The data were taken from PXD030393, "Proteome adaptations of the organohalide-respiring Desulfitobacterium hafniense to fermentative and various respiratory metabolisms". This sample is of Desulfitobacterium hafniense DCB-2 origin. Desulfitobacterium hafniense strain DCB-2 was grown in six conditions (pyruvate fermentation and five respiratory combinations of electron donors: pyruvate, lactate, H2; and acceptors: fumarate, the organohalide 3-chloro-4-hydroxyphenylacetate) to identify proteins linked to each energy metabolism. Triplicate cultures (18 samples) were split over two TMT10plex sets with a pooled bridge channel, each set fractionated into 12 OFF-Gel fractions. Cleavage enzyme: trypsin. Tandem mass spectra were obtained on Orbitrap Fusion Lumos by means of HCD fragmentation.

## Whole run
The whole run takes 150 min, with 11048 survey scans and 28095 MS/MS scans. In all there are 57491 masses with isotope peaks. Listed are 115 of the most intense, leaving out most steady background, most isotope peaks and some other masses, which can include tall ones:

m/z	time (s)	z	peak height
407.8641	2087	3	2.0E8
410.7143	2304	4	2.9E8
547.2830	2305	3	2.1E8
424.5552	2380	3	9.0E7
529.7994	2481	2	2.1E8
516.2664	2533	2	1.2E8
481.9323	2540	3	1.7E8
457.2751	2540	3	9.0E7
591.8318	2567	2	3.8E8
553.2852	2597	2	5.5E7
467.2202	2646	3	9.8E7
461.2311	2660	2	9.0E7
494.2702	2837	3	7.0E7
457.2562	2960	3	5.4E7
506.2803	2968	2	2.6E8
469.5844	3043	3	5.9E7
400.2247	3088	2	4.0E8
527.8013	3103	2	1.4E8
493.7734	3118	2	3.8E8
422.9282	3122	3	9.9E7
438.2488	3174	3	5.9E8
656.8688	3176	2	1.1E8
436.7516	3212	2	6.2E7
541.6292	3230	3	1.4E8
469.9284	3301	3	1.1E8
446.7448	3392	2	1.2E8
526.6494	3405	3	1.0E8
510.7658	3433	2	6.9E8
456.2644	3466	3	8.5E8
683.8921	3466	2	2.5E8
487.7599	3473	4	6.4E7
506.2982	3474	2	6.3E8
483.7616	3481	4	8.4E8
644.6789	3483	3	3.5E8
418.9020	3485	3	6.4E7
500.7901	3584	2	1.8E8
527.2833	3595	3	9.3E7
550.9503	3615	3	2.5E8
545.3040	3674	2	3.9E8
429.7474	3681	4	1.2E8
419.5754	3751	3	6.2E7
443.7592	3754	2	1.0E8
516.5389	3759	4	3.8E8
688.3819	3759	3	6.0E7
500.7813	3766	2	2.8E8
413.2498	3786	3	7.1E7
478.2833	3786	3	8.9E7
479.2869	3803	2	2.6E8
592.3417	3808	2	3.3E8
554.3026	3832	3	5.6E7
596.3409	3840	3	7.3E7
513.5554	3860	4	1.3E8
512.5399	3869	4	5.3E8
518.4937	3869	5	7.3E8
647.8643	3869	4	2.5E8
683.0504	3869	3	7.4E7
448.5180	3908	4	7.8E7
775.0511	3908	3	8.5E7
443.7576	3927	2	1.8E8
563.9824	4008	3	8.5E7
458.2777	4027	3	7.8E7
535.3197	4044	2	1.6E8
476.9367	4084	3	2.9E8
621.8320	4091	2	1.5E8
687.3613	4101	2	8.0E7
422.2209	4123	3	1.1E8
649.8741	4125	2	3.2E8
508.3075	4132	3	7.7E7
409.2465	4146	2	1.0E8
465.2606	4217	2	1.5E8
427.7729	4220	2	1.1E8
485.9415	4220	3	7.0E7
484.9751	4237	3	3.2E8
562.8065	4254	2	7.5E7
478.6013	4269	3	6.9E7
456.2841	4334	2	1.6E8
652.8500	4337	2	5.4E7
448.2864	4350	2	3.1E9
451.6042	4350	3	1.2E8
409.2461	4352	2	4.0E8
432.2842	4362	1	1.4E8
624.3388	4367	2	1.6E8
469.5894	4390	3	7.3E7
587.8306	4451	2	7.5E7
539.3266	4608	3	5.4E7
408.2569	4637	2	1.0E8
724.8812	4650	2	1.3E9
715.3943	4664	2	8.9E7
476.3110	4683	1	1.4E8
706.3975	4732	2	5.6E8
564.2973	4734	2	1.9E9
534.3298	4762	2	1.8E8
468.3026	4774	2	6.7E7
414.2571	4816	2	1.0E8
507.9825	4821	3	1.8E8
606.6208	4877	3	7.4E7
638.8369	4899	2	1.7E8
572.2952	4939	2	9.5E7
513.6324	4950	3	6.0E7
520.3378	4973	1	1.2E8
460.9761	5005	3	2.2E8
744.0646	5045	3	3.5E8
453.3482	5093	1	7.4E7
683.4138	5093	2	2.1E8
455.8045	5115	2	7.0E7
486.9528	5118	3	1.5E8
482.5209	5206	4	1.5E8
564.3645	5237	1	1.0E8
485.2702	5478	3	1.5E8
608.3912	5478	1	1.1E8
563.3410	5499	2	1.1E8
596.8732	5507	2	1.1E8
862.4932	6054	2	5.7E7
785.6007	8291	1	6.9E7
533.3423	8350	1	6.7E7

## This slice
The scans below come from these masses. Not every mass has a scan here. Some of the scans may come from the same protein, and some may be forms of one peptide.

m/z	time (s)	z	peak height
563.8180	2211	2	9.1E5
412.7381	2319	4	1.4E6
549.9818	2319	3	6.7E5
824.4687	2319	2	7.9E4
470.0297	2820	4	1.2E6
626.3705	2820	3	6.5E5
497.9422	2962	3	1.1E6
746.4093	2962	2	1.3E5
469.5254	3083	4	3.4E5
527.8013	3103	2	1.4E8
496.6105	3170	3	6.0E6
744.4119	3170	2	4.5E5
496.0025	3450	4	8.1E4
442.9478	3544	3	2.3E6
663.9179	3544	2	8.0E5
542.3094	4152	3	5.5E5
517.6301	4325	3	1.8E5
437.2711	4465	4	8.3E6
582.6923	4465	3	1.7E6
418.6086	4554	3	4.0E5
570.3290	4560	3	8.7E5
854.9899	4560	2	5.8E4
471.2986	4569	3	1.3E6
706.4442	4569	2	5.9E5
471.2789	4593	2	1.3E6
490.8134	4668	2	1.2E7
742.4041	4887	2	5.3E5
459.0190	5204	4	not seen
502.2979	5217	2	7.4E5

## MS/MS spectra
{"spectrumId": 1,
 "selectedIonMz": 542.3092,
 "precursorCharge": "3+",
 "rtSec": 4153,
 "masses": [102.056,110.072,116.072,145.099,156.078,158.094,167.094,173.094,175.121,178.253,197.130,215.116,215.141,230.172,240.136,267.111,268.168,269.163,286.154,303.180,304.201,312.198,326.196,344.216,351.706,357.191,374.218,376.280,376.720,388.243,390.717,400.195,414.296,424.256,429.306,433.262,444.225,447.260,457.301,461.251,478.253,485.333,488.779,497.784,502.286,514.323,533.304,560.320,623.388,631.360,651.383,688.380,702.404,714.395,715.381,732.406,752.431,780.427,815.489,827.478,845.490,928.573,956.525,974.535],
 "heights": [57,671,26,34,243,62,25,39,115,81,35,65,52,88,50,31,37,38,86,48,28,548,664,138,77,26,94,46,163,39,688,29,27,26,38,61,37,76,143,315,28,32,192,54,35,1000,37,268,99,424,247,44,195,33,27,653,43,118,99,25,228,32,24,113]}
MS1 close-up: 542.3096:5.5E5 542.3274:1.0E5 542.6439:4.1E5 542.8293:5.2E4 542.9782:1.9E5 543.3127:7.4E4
ID: (tmt)-NLGHEITAVSAAGR, probability 99%
Source protein: histidine kinase (Dhaf_0522, B8FUU3)
Labelled peaks:
175.121,y1
303.180,y3
374.218,y4
461.251,y5
560.320,y6
631.360,y7
732.406,y8
845.490,y9
974.535,y10
344.216,b1
457.301,b2
514.323,b3
651.383,b4
326.196,b4^2+
780.427,b5
390.717,b5^2+
447.260,b6^2+
497.784,b7^2+
533.304,b8^2+
158.094,y1-17
215.116,y2-17
286.154,y3-17
357.191,y4-17
444.225,y5-17
714.395,y8-18
715.381,y8-17
827.478,y9-18
956.525,y10-18
488.779,b7-18^2+
688.380,b12-18^2+
429.306,a2
623.388,a4
752.431,a5
145.099,internal TA-28
173.094,internal TA
197.130,internal IT-18
215.141,internal IT
267.111,internal HE
102.056,imm(E)
110.072,imm(H)
230.172,cleaved tag

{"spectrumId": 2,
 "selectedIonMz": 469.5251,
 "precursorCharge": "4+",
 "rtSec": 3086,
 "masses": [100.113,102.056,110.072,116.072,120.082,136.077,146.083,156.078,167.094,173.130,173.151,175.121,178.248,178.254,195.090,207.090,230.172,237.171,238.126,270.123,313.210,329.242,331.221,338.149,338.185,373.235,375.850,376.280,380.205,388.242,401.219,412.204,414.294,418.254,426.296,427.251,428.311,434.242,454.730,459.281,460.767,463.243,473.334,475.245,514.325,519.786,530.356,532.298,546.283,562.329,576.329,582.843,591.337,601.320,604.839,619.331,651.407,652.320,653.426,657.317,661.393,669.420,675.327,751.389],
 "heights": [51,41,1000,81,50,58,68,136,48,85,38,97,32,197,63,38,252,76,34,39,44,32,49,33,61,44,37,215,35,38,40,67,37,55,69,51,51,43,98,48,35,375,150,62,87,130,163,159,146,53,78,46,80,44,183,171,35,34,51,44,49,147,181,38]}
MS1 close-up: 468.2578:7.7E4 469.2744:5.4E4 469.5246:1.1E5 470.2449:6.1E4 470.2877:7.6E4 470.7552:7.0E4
ID: (tmt)-SAHREDLIGHGPK(tmt), probability 99%
Source protein: Radical SAM core domain-containing protein (DSY1968, Q24W35)
Labelled peaks:
376.280,y1
473.334,y2
237.171,y2^2+
530.356,y3
388.242,b2
463.243,b6^2+
519.786,b7^2+
576.329,b8^2+
604.839,b9^2+
454.730,b6-17^2+
167.094,internal GH-28
195.090,internal GH
102.056,imm(E)
110.072,imm(H)
230.172,cleaved tag

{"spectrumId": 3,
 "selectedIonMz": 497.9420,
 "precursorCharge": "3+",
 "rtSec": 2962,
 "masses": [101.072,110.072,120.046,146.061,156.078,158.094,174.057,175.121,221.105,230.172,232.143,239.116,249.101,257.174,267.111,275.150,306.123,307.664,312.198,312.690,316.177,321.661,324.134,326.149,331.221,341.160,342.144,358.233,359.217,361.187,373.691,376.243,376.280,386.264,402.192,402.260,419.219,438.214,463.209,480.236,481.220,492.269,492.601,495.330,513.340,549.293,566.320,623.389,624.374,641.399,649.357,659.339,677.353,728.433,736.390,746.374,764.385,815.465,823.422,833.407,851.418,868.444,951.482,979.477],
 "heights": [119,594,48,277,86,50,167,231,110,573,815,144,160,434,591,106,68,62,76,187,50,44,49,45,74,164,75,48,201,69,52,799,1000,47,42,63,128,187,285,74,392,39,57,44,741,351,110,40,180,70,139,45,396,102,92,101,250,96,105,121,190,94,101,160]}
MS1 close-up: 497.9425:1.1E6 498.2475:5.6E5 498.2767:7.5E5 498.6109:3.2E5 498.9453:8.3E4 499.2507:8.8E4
ID: (tmt)-EW(kyn)QSSQHK(tmt), probability 90%
Source protein: DUF4367 domain-containing protein (Dhaf_3810, B8FRR6)
Labelled peaks:
376.280,y1
513.340,y2
257.174,y2^2+
641.399,y3
728.433,y4
815.465,y5
359.217,b1
549.293,b2
677.353,b3
764.385,b4
851.418,b5
979.477,b6
495.330,y2-18
623.389,y3-18
624.374,y3-17
312.690,y3-17^2+
659.339,b3-18
746.374,b4-18
833.407,b5-18
331.221,a1
649.357,a3
736.390,a4
823.422,a5
951.482,a6
492.269,p-17^3+
101.072,imm(Q)
110.072,imm(H)
230.172,cleaved tag
492.601,p-17^3+ iso1

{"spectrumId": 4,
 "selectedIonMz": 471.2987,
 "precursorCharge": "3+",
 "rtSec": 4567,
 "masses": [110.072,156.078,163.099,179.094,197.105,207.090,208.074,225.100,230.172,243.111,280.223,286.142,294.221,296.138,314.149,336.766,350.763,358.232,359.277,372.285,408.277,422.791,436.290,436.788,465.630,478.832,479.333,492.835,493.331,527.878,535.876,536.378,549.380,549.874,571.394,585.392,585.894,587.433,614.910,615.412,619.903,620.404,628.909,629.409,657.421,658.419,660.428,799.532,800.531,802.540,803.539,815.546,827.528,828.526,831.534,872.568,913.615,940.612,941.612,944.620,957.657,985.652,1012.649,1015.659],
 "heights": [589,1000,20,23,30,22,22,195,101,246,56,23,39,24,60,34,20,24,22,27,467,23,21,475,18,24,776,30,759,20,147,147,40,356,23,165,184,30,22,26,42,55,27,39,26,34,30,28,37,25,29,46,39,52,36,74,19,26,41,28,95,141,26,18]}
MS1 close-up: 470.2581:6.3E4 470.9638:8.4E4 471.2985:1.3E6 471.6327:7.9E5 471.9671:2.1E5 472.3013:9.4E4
ID: (tmt)-K(tmt)IDGLIASH, probability 99%
Source protein: VanW family protein (Dhaf_4437, B8FVP0)
Labelled peaks:
156.078,y1
243.111,y2
314.149,y3
587.433,b1
294.221,b1^2+
350.763,b2^2+
815.546,b3
408.277,b3^2+
872.568,b4
436.788,b4^2+
985.652,b5
493.331,b5^2+
549.874,b6^2+
585.392,b7^2+
628.909,b8^2+
225.100,y2-18
296.138,y3-18
619.903,b8-18^2+
957.657,a5
286.142,internal IDG
110.072,imm(H)
230.172,cleaved tag
585.894,b7^2+ iso1
620.404,b8-18^2+ iso1
629.409,b8^2+ iso1

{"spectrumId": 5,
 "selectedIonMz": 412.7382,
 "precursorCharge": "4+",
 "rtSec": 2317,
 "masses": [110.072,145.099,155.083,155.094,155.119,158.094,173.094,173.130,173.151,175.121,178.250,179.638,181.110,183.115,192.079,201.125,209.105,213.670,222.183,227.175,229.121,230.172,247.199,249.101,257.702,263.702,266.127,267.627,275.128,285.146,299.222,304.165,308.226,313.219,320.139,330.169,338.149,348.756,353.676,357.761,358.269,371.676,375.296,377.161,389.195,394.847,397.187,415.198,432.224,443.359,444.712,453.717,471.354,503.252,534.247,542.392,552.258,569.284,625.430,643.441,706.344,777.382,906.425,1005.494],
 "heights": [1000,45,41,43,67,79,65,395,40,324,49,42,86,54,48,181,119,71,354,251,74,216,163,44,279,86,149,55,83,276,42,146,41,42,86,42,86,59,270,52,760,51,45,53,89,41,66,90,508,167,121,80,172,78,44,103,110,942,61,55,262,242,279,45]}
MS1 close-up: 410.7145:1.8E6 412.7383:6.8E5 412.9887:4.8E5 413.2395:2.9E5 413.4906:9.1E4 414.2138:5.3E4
ID: (tmt)-KIATVEAHHQER, probability 98%
Source protein: Rubrerythrin (Dhaf_0382, B8G1S6)
Labelled peaks:
175.121,y1
304.165,y2
432.224,y3
569.284,y4
285.146,y4^2+
706.344,y5
353.676,y5^2+
777.382,y6
389.195,y6^2+
906.425,y7
453.717,y7^2+
1005.494,y8
503.252,y8^2+
358.269,b1
179.638,b1^2+
471.354,b2
542.392,b3
643.441,b4
158.094,y1-17
415.198,y3-17
552.258,y4-17
444.712,y7-18^2+
227.175,b2-18^2+
625.430,b4-18
313.219,b4-18^2+
443.359,a2
145.099,internal AT-28
155.083,internal AT-18
173.094,internal AT
173.130,internal TV-28
181.110,internal AH-28
183.115,internal TV-18
201.125,internal TV
209.105,internal AH
229.121,internal VE
266.127,internal HQ
275.128,internal HH
320.139,internal EAH-18
330.169,internal TVE
338.149,internal EAH
110.072,imm(H)
230.172,cleaved tag

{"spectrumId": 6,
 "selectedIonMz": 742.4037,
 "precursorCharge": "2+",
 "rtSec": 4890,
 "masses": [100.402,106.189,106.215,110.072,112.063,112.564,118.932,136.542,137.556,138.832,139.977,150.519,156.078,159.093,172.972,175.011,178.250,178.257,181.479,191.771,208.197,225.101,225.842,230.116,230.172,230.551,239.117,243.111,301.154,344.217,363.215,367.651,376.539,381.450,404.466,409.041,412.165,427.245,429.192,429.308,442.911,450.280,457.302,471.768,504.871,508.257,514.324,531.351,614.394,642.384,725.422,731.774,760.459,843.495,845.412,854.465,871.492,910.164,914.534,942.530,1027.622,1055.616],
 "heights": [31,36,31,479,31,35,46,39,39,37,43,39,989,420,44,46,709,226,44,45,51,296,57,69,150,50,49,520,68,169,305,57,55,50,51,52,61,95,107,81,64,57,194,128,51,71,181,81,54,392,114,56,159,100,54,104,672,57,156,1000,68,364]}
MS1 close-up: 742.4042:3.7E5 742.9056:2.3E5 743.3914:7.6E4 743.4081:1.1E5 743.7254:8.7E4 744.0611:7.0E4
ID: (tmt)-NLGQTQAIWSH, probability 99%
Source protein: DUF4367 domain-containing protein (Dhaf_3810, B8FRR6)
Labelled peaks:
156.078,y1
243.111,y2
429.192,y3
344.217,b1
457.302,b2
514.324,b3
642.384,b4
871.492,b6
942.530,b7
1055.616,b8
225.101,y2-18
725.422,b5-18
854.465,b6-17
429.308,a2
843.495,a6
914.534,a7
1027.622,a8
230.116,internal QT
301.154,internal TQA
110.072,imm(H)
159.093,imm(W)
230.172,cleaved tag

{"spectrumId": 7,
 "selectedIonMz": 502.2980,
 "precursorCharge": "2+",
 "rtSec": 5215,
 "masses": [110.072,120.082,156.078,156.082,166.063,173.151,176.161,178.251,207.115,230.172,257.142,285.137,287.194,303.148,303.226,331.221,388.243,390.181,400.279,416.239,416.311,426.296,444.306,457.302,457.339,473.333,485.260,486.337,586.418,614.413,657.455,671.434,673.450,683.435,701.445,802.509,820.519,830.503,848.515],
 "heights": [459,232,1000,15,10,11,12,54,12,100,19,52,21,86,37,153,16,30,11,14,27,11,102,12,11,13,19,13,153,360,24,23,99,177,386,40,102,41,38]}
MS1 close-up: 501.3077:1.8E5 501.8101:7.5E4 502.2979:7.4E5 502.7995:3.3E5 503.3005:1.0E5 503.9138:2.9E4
ID: (tmt)-TLGLSFH, probability 95%
Source protein: ABC transporter, CydDC cysteine exporter (CydDC-E) family, permease/ATP-binding protein CydD (Dhaf_1312, B8G250)
Labelled peaks:
156.078,y1
303.148,y2
390.181,y3
331.221,b1
444.306,b2
614.413,b4
701.445,b5
848.515,b6
285.137,y2-18
485.260,y4-18
426.296,b2-18
683.435,b5-18
830.503,b6-18
303.226,a1
416.311,a2
473.333,a3
586.418,a4
673.450,a5
820.519,a6
110.072,imm(H)
120.082,imm(F)
230.172,cleaved tag

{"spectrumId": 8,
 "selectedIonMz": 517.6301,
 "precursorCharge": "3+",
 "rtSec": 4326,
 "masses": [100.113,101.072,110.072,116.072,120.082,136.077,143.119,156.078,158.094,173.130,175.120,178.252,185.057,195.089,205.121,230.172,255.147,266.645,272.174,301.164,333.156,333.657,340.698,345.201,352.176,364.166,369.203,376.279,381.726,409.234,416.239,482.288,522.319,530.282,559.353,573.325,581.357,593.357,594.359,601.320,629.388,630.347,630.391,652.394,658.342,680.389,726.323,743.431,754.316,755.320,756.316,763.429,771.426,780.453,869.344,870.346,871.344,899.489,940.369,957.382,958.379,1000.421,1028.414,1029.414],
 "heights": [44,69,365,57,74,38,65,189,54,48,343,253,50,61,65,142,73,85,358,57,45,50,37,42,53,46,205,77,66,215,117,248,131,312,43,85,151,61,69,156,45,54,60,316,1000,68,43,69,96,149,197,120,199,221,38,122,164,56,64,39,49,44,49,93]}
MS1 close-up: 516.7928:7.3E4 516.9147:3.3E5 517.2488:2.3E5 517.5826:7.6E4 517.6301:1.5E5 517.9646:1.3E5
ID: (tmt)-ADNAGIQAVIGHR, probability 99%
Source protein: Extracellular ligand-binding receptor (Dhaf_0110, B8FZ96)
Labelled peaks:
175.120,y1
369.203,y3
482.288,y4
581.357,y5
652.394,y6
780.453,y7
416.239,b2
530.282,b3
601.320,b4
658.342,b5
771.426,b6
899.489,b7
158.094,y1-17
352.176,y3-17
763.429,y7-17
573.325,a4
630.347,a5
743.431,a6
195.089,internal GH
101.072,imm(Q)
110.072,imm(H)
230.172,cleaved tag

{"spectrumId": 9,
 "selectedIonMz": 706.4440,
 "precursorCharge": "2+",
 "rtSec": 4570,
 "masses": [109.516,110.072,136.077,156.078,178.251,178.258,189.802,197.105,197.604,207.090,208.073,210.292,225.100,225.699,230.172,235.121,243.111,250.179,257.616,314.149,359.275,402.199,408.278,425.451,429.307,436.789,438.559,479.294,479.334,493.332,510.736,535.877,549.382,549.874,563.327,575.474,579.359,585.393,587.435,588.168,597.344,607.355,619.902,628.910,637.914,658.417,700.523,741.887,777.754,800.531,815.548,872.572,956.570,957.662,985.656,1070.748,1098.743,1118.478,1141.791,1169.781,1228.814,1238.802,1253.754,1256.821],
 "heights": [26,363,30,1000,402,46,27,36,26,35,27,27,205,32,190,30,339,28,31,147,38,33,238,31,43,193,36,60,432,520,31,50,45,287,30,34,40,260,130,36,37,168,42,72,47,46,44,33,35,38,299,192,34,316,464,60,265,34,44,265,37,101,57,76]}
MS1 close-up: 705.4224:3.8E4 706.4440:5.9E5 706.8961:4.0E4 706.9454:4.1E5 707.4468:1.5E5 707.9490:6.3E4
Same neutral mass as scan 4, at another charge and at about the same time. Recurring here: that scan's b5, b5^2+, b6^2+, b7^2+, b8^2+, y1, y2 and y3.
ID: (tmt)-K(tmt)IDGLIASH, probability 99%
Source protein: VanW family protein (Dhaf_4437, B8FVP0)
Labelled peaks:
156.078,y1
243.111,y2
314.149,y3
597.344,y6
587.435,b1
700.523,b2
815.548,b3
872.572,b4
436.789,b4^2+
985.656,b5
493.332,b5^2+
1098.743,b6
549.874,b6^2+
1169.781,b7
585.393,b7^2+
1256.821,b8
628.910,b8^2+
225.100,y2-18
1238.802,b8-18
619.902,b8-18^2+
957.662,a5
1070.748,a6
1141.791,a7
1228.814,a8
110.072,imm(H)
230.172,cleaved tag

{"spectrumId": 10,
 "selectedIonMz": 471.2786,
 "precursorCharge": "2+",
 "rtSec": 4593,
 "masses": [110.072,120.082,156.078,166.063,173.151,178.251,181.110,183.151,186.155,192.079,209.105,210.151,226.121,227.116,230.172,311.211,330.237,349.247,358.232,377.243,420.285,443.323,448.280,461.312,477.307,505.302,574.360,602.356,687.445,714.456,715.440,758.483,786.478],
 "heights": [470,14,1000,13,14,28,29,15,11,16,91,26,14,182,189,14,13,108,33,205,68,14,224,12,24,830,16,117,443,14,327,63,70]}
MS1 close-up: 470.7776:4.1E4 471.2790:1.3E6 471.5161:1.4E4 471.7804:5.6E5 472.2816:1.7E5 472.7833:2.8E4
ID: (tmt)-FAGPLAH, probability 99%
Source protein: Nitrate reductase (Dhaf_0550, B8FUX1)
Labelled peaks:
156.078,y1
227.116,y2
377.243,b1
448.280,b2
505.302,b3
602.356,b4
715.440,b5
786.478,b6
209.105,y2-18
349.247,a1
420.285,a2
477.307,a3
574.360,a4
687.445,a5
758.483,a6
226.121,internal AGP
110.072,imm(H)
120.082,imm(F)
230.172,cleaved tag

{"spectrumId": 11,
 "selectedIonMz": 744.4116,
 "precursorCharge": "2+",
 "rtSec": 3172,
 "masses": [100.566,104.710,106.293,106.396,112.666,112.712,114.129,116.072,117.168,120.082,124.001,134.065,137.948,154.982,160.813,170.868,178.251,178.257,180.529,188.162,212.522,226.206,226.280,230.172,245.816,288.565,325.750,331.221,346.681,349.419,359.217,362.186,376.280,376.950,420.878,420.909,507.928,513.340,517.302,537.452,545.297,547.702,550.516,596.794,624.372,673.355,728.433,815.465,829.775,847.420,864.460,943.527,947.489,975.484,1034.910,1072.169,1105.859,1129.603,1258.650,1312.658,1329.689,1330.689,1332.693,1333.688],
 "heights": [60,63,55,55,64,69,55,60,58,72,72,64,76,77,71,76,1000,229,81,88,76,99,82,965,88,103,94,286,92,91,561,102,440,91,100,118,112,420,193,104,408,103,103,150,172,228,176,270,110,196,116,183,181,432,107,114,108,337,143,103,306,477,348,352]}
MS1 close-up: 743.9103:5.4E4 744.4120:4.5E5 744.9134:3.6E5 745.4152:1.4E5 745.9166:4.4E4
Compared with scan 3, the neutral mass is about 4.00 Da lighter. Recurring here: scan 3's b1, y1, y2, y4 and y5. Moved by the same mass: that scan's b2 to 545.297, b3 to 673.355, b5 to 847.420, b6 to 975.484.
ID: (tmt)-EWQSSQHK(tmt), probability 99%
Source protein: DUF4367 domain-containing protein (Dhaf_3810, B8FRR6)
Labelled peaks:
376.280,y1
513.340,y2
728.433,y4
815.465,y5
943.527,y6
1129.603,y7
359.217,b1
545.297,b2
673.355,b3
847.420,b5
975.484,b6
624.372,y3-17
331.221,a1
517.302,a2
947.489,a6
230.172,cleaved tag

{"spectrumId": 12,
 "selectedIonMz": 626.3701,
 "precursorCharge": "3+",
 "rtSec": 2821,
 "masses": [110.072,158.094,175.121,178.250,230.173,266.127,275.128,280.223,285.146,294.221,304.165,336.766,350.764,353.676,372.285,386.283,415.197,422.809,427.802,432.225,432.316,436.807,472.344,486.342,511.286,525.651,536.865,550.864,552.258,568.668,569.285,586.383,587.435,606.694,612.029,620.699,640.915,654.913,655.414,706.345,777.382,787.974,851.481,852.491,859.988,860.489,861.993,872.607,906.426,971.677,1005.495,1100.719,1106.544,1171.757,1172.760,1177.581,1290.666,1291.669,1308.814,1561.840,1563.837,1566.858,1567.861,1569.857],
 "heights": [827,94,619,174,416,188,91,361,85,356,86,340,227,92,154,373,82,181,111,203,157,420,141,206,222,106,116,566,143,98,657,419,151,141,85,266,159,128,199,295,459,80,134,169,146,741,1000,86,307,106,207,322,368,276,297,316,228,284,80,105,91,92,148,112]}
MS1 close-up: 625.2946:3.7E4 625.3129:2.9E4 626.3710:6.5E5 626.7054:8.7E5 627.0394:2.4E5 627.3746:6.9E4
Against scan 5, this peptide measures about 229.16 Da heavier. Recurring here: scan 5's y3, y4, y4^2+, y5, y5^2+, y6, y7 and y8. Shifted by that mass, divided by the ion's charge: that scan's b1 to 587.435, b1^2+ to 294.221, b4 to 872.607.
ID: (tmt)-K(tmt)IATVEAHHQER, probability 99%
Source protein: Rubrerythrin (Dhaf_0382, B8G1S6)
Labelled peaks:
175.121,y1
304.165,y2
432.225,y3
569.285,y4
285.146,y4^2+
706.345,y5
353.676,y5^2+
777.382,y6
906.426,y7
1005.495,y8
1106.544,y9
1177.581,y10
1290.666,y11
587.435,b1
294.221,b1^2+
350.764,b2^2+
386.283,b3^2+
872.607,b4
436.807,b4^2+
971.677,b5
486.342,b5^2+
1100.719,b6
550.864,b6^2+
1171.757,b7
586.383,b7^2+
1308.814,b8
654.913,b8^2+
158.094,y1-17
415.197,y3-17
552.258,y4-17
427.802,b4-18^2+
620.699,p-17^3+
266.127,internal HQ
275.128,internal HH
110.072,imm(H)
230.173,cleaved tag
655.414,b8^2+ iso1
1172.760,b7 iso1
1291.669,y11 iso1

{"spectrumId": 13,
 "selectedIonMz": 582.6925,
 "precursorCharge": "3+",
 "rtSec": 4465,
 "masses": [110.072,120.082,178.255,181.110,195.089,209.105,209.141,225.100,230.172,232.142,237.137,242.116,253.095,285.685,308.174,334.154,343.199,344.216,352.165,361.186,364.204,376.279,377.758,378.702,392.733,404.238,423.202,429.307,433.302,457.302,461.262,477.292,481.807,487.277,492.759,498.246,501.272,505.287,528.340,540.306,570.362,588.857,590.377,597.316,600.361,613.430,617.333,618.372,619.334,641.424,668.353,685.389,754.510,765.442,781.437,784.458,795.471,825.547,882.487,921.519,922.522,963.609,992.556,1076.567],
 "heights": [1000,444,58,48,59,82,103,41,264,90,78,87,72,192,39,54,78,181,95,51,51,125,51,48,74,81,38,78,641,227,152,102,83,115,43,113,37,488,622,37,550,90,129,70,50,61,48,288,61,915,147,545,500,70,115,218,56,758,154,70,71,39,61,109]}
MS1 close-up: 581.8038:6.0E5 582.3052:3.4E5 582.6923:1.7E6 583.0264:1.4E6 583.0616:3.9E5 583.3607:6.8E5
ID: (tmt)-NIAIIAHVDHGK(tmt), probability 99%
Source protein: Large ribosomal subunit assembly factor BipA (bipA, B8FWE0)
Labelled peaks:
376.279,y1
433.302,y2
570.362,y3
285.685,y3^2+
685.389,y4
343.199,y4^2+
784.458,y5
392.733,y5^2+
921.519,y6
461.262,y6^2+
992.556,y7
344.216,b1
457.302,b2
528.340,b3
641.424,b4
754.510,b5
825.547,b6
481.807,b7^2+
588.857,b9^2+
429.307,a2
613.430,a4
181.110,internal AH-28
195.089,internal HG
209.105,internal AH
209.141,internal HV-28
225.100,internal DH-28
237.137,internal HV
253.095,internal DH
308.174,internal AHV
352.165,internal HVD
423.202,internal AHVD
110.072,imm(H)
230.172,cleaved tag
922.522,y6 iso1

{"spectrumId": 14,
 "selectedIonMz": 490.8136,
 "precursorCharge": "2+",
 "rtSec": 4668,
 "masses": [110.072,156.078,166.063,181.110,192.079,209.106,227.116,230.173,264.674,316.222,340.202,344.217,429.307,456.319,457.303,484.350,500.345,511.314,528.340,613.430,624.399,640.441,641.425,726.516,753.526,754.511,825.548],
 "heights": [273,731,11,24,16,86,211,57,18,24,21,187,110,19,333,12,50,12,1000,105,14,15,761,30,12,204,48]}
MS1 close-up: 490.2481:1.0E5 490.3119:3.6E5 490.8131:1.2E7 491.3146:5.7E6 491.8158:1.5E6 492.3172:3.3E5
Relative to scan 13, this peptide measures about 765.44 Da lighter. Recurring here: scan 13's b1, b2, b3, b4, b5 and b6. Moved by the same mass: that scan's y6 to 156.078 (y1 here), y7 to 227.116 (y2 here).
ID: (tmt)-NIAIIAH, probability 99%
Source protein: Large ribosomal subunit assembly factor BipA (bipA, B8FWE0)
Labelled peaks:
156.078,y1
227.116,y2
340.202,y3
344.217,b1
457.303,b2
528.340,b3
641.425,b4
754.511,b5
825.548,b6
209.106,y2-18
511.314,b3-17
624.399,b4-17
316.222,a1
429.307,a2
500.345,a3
613.430,a4
726.516,a5
110.072,imm(H)
230.173,cleaved tag

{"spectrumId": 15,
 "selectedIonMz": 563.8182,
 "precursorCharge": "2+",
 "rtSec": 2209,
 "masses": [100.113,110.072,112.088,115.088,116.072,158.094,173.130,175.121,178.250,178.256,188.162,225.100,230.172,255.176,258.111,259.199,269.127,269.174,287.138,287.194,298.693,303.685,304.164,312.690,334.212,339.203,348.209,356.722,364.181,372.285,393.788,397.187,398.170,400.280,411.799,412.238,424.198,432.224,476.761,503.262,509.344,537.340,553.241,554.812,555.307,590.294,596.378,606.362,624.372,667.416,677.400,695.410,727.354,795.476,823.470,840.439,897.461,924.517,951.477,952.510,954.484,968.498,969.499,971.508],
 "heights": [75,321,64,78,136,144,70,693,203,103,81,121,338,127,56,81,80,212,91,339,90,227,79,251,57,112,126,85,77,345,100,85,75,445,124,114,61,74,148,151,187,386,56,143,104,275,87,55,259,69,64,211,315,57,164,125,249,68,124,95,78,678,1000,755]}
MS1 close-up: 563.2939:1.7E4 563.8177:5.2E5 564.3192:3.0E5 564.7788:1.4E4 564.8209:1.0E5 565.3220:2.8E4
ID: (tmt)-GLHSAQER, probability 99%
Source protein: Large ribosomal subunit assembly factor BipA (bipA, B8FWE0)
Labelled peaks:
175.121,y1
304.164,y2
432.224,y3
503.262,y4
590.294,y5
727.354,y6
364.181,y6^2+
840.439,y7
287.194,b1
400.280,b2
537.340,b3
624.372,b4
312.690,b4^2+
695.410,b5
348.209,b5^2+
823.470,b6
412.238,b6^2+
952.510,b7
476.761,b7^2+
158.094,y1-17
287.138,y2-17
606.362,b4-18
303.685,b4-18^2+
677.400,b5-18
339.203,b5-18^2+
259.199,a1
372.285,a2
509.344,a3
596.378,a4
667.416,a5
795.476,a6
924.517,a7
554.812,p-18^2+
555.307,p-17^2+
225.100,internal HS
258.111,internal QE
424.198,internal HSAQ
110.072,imm(H)
112.088,imm(R-17)
230.172,cleaved tag

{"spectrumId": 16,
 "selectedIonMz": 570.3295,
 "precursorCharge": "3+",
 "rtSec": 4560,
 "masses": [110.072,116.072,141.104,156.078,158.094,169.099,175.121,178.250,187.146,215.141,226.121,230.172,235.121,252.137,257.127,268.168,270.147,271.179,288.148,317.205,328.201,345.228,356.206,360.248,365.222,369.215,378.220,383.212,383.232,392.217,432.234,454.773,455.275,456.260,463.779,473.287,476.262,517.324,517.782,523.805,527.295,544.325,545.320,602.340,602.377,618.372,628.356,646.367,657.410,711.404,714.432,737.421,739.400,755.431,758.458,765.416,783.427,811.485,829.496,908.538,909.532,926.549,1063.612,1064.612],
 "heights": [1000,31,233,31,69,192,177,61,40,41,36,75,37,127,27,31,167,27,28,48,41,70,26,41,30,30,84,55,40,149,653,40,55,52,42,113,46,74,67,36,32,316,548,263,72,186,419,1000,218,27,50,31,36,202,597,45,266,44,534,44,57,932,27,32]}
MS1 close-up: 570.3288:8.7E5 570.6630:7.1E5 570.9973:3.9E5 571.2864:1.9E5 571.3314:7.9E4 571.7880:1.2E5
ID: (tmt)-SDLTHPATLAQGLR, probability 99%
Source protein: Extracellular ligand-binding receptor (Dhaf_0110, B8FZ96)
Labelled peaks:
175.121,y1
345.228,y3
473.287,y4
544.325,y5
657.410,y6
758.458,y7
829.496,y8
926.549,y9
463.779,y9^2+
1063.612,y10
317.205,b1
432.234,b2
545.320,b3
646.367,b4
783.427,b5
392.217,b5^2+
476.262,b7^2+
158.094,y1-17
271.179,y2-17
328.201,y3-17
455.275,y4-18
456.260,y4-17
527.295,y5-17
811.485,y8-18
908.538,y9-18
909.532,y9-17
454.773,y9-18^2+
628.356,b4-18
765.416,b5-18
383.212,b5-18^2+
517.782,b8-18^2+
517.324,a3
618.372,a4
755.431,a5
141.104,internal PA-28
169.099,internal PA
187.146,internal LT-28
215.141,internal LT
235.121,internal HP
252.137,internal PAT-18
257.127,internal AQG
270.147,internal PAT
383.232,internal PATL
110.072,imm(H)
230.172,cleaved tag
1064.612,y10 iso1

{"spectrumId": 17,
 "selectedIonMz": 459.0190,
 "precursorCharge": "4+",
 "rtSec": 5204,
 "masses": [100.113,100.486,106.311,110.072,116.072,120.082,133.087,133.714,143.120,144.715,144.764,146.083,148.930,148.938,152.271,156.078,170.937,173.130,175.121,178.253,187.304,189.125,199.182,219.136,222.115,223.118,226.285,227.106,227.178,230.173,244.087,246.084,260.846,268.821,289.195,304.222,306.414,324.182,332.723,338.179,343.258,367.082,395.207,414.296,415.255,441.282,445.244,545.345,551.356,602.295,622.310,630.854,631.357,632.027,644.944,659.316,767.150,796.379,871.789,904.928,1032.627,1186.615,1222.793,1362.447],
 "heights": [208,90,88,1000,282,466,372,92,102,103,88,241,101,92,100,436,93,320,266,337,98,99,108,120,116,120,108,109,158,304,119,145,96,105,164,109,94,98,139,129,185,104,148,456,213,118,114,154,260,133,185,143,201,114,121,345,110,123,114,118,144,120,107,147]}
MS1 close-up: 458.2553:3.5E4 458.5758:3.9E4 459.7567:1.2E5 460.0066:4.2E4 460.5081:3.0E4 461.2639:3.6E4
ID: (tmt)-LAHLLLFHGGSGPER, probability 99%
Source protein: DNA-directed DNA polymerase (Dhaf_0061, B8FY25)
Labelled peaks:
175.121,y1
602.295,y6
659.316,y7
796.379,y8
343.258,b1
414.296,b2
551.356,b3
332.723,b4^2+
110.072,imm(H)
120.082,imm(F)
230.173,cleaved tag

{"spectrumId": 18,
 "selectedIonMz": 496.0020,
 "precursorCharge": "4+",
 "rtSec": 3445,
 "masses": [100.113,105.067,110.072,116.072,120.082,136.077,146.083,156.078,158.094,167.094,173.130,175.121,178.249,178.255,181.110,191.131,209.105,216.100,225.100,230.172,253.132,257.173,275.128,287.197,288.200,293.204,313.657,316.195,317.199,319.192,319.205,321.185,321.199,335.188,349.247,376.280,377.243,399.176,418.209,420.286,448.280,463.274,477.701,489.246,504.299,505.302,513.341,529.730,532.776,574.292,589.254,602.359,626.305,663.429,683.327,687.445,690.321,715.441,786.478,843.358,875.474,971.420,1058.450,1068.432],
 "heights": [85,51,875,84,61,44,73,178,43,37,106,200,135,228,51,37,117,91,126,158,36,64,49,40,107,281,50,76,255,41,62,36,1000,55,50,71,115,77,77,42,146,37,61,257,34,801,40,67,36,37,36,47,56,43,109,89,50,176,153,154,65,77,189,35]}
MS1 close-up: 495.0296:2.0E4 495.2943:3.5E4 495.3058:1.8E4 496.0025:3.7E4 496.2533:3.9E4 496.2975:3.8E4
Compared with scan 10, this peptide measures about 1039.44 Da heavier. Shared peaks include that scan's b1, b2, b3, b4, b5 and b6.
ID: (tmt)-FAGPLAHSQC(cam)GHAQDR, probability 99%
Source protein: Nitrate reductase (Dhaf_0550, B8FUX1)
Labelled peaks:
175.121,y1
418.209,y3
489.246,y4
626.305,y5
313.657,y5^2+
683.327,y6
843.358,y7
971.420,y8
1058.450,y9
529.730,y9^2+
399.176,y10^3+
690.321,y12^2+
377.243,b1
448.280,b2
505.302,b3
602.359,b4
715.441,b5
786.478,b6
158.094,y1-17
477.701,y8-17^2+
589.254,y10-18^2+
349.247,a1
420.286,a2
687.445,a5
181.110,internal AH-28
209.105,internal AH
216.100,internal SQ
225.100,internal HS
110.072,imm(H)
120.082,imm(F)
230.172,cleaved tag

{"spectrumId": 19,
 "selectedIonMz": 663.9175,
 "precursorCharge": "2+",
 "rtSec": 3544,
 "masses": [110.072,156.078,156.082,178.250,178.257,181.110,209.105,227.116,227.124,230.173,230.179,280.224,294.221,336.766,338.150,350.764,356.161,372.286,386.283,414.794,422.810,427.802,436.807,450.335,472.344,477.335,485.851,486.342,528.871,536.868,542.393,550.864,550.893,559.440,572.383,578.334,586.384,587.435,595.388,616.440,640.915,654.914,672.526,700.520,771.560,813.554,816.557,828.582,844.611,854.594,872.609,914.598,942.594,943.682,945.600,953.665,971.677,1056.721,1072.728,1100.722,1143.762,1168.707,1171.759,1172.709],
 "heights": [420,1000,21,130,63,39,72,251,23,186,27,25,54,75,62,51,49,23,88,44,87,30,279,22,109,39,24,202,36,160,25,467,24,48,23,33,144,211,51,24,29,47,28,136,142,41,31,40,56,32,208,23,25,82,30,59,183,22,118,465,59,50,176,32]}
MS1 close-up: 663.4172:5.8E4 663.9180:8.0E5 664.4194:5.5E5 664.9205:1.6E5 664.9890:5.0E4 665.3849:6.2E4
Compared with scan 12, this peptide measures about 550.27 Da lighter. The peaks in common include that scan's b4, b4^2+, b5, b5^2+, b6, b6^2+, b7 and b7^2+. Shifted by that mass: scan 12's y5 to 156.078 (y1 here), y6 to 227.116 (y2 here), y7 to 356.161 (y3 here).
ID: (tmt)-K(tmt)IATVEAH, probability 99%
Source protein: Rubrerythrin (Dhaf_0382, B8G1S6)
Labelled peaks:
156.078,y1
227.116,y2
356.161,y3
587.435,b1
700.520,b2
771.560,b3
872.609,b4
436.807,b4^2+
971.677,b5
486.342,b5^2+
1100.722,b6
550.864,b6^2+
1171.759,b7
586.384,b7^2+
209.105,y2-18
338.150,y3-18
854.594,b4-18
427.802,b4-18^2+
953.665,b5-18
477.335,b5-18^2+
559.440,a1
672.526,a2
844.611,a4
943.682,a5
1072.728,a6
1143.762,a7
654.914,p-18^2+
110.072,imm(H)
230.173,cleaved tag

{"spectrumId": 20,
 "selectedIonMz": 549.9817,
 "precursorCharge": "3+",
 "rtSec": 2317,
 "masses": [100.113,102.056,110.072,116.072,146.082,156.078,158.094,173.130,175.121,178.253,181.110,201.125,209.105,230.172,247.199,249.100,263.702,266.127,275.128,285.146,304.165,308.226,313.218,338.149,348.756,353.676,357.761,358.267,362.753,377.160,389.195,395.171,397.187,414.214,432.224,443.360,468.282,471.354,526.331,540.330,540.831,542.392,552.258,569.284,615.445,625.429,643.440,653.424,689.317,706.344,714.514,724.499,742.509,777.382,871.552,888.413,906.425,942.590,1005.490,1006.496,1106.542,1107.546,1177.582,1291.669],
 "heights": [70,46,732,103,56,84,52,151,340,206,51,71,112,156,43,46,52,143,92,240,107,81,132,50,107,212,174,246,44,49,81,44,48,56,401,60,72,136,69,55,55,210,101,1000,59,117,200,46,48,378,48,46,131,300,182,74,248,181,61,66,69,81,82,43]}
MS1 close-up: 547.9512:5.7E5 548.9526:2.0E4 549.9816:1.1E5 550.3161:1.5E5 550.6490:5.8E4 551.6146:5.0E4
Same neutral mass as scan 5, at another charge and at about the same time. Shared peaks include that scan's y4, y4^2+, y5, y5^2+, y6, y6^2+, y7 and y8.
ID: (tmt)-KIATVEAHHQER, probability 98%
Source protein: Rubrerythrin (Dhaf_0382, B8G1S6)
Labelled peaks:
175.121,y1
304.165,y2
432.224,y3
569.284,y4
285.146,y4^2+
706.344,y5
353.676,y5^2+
777.382,y6
389.195,y6^2+
906.425,y7
1005.490,y8
1106.542,y9
1177.582,y10
358.267,b1
471.354,b2
542.392,b3
643.440,b4
742.509,b5
871.552,b6
942.590,b7
540.330,b8^2+
158.094,y1-17
414.214,y3-18
552.258,y4-17
689.317,y5-17
888.413,y7-18
625.429,b4-18
313.218,b4-18^2+
724.499,b5-18
362.753,b5-18^2+
443.360,a2
615.445,a4
714.514,a5
173.130,internal TV-28
181.110,internal AH-28
201.125,internal TV
209.105,internal AH
266.127,internal HQ
275.128,internal HH
338.149,internal EAH
377.160,internal HQE-18
395.171,internal HQE
102.056,imm(E)
110.072,imm(H)
230.172,cleaved tag
540.831,b8^2+ iso1
1006.496,y8 iso1
1107.546,y9 iso1

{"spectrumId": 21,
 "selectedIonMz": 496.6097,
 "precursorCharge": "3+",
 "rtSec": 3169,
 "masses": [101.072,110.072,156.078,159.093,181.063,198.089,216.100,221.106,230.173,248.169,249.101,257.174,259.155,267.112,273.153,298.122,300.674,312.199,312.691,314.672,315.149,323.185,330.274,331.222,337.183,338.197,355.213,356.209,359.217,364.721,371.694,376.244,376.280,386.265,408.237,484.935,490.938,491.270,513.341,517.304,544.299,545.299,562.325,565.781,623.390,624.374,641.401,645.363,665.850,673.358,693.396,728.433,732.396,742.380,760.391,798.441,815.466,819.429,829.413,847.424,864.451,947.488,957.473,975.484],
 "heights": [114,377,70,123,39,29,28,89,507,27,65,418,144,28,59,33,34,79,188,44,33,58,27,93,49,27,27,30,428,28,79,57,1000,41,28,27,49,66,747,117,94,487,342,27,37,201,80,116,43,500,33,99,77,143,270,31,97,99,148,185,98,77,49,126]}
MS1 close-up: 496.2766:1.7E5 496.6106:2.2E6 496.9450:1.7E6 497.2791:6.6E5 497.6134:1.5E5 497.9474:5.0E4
Same neutral mass as scan 11, in a different charge state and at about the same time. Shared peaks include scan 11's b2, b3, b5, b6, y1, y2, y4 and y5.
ID: (tmt)-EWQSSQHK(tmt), probability 99%
Source protein: DUF4367 domain-containing protein (Dhaf_3810, B8FRR6)
Labelled peaks:
376.280,y1
513.341,y2
257.174,y2^2+
641.401,y3
728.433,y4
364.721,y4^2+
815.466,y5
408.237,y5^2+
359.217,b1
545.299,b2
673.358,b3
760.391,b4
847.424,b5
975.484,b6
623.390,y3-18
624.374,y3-17
312.691,y3-17^2+
356.209,y4-17^2+
798.441,y5-17
742.380,b4-18
829.413,b5-18
957.473,b6-18
331.222,a1
517.304,a2
645.363,a3
732.396,a4
819.429,a5
947.488,a6
490.938,p-17^3+
198.089,internal QS-18
216.100,internal QS
315.149,internal WQ
101.072,imm(Q)
110.072,imm(H)
159.093,imm(W)
230.173,cleaved tag
491.270,p-17^3+ iso1

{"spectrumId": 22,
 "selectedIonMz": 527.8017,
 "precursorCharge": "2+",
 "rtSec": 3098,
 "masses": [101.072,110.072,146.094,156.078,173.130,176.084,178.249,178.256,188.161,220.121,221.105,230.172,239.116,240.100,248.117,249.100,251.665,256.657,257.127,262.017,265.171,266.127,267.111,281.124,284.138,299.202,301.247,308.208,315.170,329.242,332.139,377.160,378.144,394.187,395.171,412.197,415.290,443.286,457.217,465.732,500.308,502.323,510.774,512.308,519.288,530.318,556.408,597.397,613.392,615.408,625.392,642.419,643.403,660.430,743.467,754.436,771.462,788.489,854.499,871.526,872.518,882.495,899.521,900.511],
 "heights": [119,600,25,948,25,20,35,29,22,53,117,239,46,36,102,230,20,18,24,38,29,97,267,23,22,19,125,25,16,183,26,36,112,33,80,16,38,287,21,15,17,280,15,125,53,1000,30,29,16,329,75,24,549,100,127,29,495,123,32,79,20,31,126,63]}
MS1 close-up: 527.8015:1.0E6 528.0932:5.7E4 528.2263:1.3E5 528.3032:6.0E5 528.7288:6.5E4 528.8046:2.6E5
ID: (tmt)-VNSIQQH, probability 99%
Source protein: Peptidoglycan-binding LysM (Dhaf_2273, B8FSU3)
Labelled peaks:
156.078,y1
284.138,y2
412.197,y3
329.242,b1
443.286,b2
530.318,b3
643.403,b4
771.462,b5
899.521,b6
266.127,y2-18
267.111,y2-17
394.187,y3-18
395.171,y3-17
512.308,b3-18
625.392,b4-18
754.436,b5-17
882.495,b6-17
301.247,a1
415.290,a2
502.323,a3
615.408,a4
743.467,a5
871.526,a6
519.288,p-17^2+
257.127,internal QQ
315.170,internal NSI
101.072,imm(Q)
110.072,imm(H)
230.172,cleaved tag

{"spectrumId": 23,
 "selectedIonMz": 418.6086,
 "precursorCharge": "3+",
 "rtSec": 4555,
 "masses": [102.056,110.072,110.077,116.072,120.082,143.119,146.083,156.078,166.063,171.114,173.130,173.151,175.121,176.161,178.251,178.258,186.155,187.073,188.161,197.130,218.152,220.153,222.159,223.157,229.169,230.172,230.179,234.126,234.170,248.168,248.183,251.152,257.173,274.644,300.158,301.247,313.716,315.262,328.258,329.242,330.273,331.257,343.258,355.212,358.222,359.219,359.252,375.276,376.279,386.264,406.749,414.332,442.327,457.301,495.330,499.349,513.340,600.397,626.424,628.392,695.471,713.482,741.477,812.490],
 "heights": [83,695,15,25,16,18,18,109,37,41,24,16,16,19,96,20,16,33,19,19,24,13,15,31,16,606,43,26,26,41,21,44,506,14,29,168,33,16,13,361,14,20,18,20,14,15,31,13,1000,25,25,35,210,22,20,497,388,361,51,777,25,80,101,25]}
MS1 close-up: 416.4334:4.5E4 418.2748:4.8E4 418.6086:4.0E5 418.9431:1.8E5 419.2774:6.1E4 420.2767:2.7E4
ID: none found

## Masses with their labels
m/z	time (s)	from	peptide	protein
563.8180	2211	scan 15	(tmt)-GLHSAQER	bipA
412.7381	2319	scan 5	(tmt)-KIATVEAHHQER	Rubrerythrin (B8G1S6)
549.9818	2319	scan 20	(tmt)-KIATVEAHHQER	Rubrerythrin (B8G1S6)
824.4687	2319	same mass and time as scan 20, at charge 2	(tmt)-KIATVEAHHQER	Rubrerythrin (B8G1S6)
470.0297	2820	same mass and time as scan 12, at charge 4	(tmt)-K(tmt)IATVEAHHQER	Rubrerythrin (B8G1S6)
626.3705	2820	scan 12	(tmt)-K(tmt)IATVEAHHQER	Rubrerythrin (B8G1S6)
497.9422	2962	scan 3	(tmt)-EW(kyn)QSSQHK(tmt)	DUF4367 domain-containing protein (B8FRR6)
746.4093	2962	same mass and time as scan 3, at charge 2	(tmt)-EW(kyn)QSSQHK(tmt)	DUF4367 domain-containing protein (B8FRR6)
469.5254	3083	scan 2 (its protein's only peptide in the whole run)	(tmt)-SAHREDLIGHGPK(tmt)	Radical SAM core domain-containing protein (Q24W35) (rests on one peptide)
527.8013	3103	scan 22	(tmt)-VNSIQQH	Peptidoglycan-binding LysM (B8FSU3)
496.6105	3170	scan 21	(tmt)-EWQSSQHK(tmt)	DUF4367 domain-containing protein (B8FRR6)
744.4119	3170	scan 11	(tmt)-EWQSSQHK(tmt)	DUF4367 domain-containing protein (B8FRR6)
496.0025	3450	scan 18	(tmt)-FAGPLAHSQC(cam)GHAQDR	Nitrate reductase (B8FUX1)
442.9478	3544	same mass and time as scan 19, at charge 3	(tmt)-K(tmt)IATVEAH	Rubrerythrin (B8G1S6)
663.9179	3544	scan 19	(tmt)-K(tmt)IATVEAH	Rubrerythrin (B8G1S6)
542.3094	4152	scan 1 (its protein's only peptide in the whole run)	(tmt)-NLGHEITAVSAAGR	histidine kinase (B8FUU3) (rests on one peptide)
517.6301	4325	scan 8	(tmt)-ADNAGIQAVIGHR	Extracellular ligand-binding receptor (B8FZ96)
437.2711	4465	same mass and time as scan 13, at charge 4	(tmt)-NIAIIAHVDHGK(tmt)	bipA
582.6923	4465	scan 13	(tmt)-NIAIIAHVDHGK(tmt)	bipA
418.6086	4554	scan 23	unknown	-
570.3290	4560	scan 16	(tmt)-SDLTHPATLAQGLR	Extracellular ligand-binding receptor (B8FZ96)
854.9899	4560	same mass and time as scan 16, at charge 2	(tmt)-SDLTHPATLAQGLR	Extracellular ligand-binding receptor (B8FZ96)
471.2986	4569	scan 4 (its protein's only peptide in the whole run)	(tmt)-K(tmt)IDGLIASH	VanW family protein (B8FVP0) (rests on one peptide)
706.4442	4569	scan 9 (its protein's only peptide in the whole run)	(tmt)-K(tmt)IDGLIASH	VanW family protein (B8FVP0) (rests on one peptide)
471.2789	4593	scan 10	(tmt)-FAGPLAH	Nitrate reductase (B8FUX1)
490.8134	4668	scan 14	(tmt)-NIAIIAH	bipA
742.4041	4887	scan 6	(tmt)-NLGQTQAIWSH	DUF4367 domain-containing protein (B8FRR6)
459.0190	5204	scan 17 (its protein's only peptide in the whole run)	(tmt)-LAHLLLFHGGSGPER	DNA-directed DNA polymerase (B8FY25) (rests on one peptide)
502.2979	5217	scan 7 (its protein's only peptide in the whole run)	(tmt)-TLGLSFH	ABC transporter, CydDC cysteine exporter (CydDC-E) family, permease/ATP-binding protein CydD (B8G250) (rests on one peptide)

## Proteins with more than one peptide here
- Scans 3, 6, 11 and 21: 2 peptides of DUF4367 domain-containing protein (Dhaf_3810, B8FRR6). These scans cover residues 89-96 and 255-265 of its 289 residues.
- Scans 5, 12, 19 and 20: 2 peptides of Rubrerythrin (Dhaf_0382, B8G1S6). These scans cover residues 126-137 of its 194 residues.
- Scans 8 and 16: 2 peptides of Extracellular ligand-binding receptor (Dhaf_0110, B8FZ96). These scans cover residues 94-106 and 327-340 of its 380 residues.
- Scans 10 and 18: 2 peptides of Nitrate reductase (Dhaf_0550, B8FUX1). These scans cover residues 336-351 of its 680 residues.
- Scans 13, 14 and 15: 3 peptides of Large ribosomal subunit assembly factor BipA (bipA, B8FWE0). These scans cover residues 8-19 and 500-507 of its 610 residues.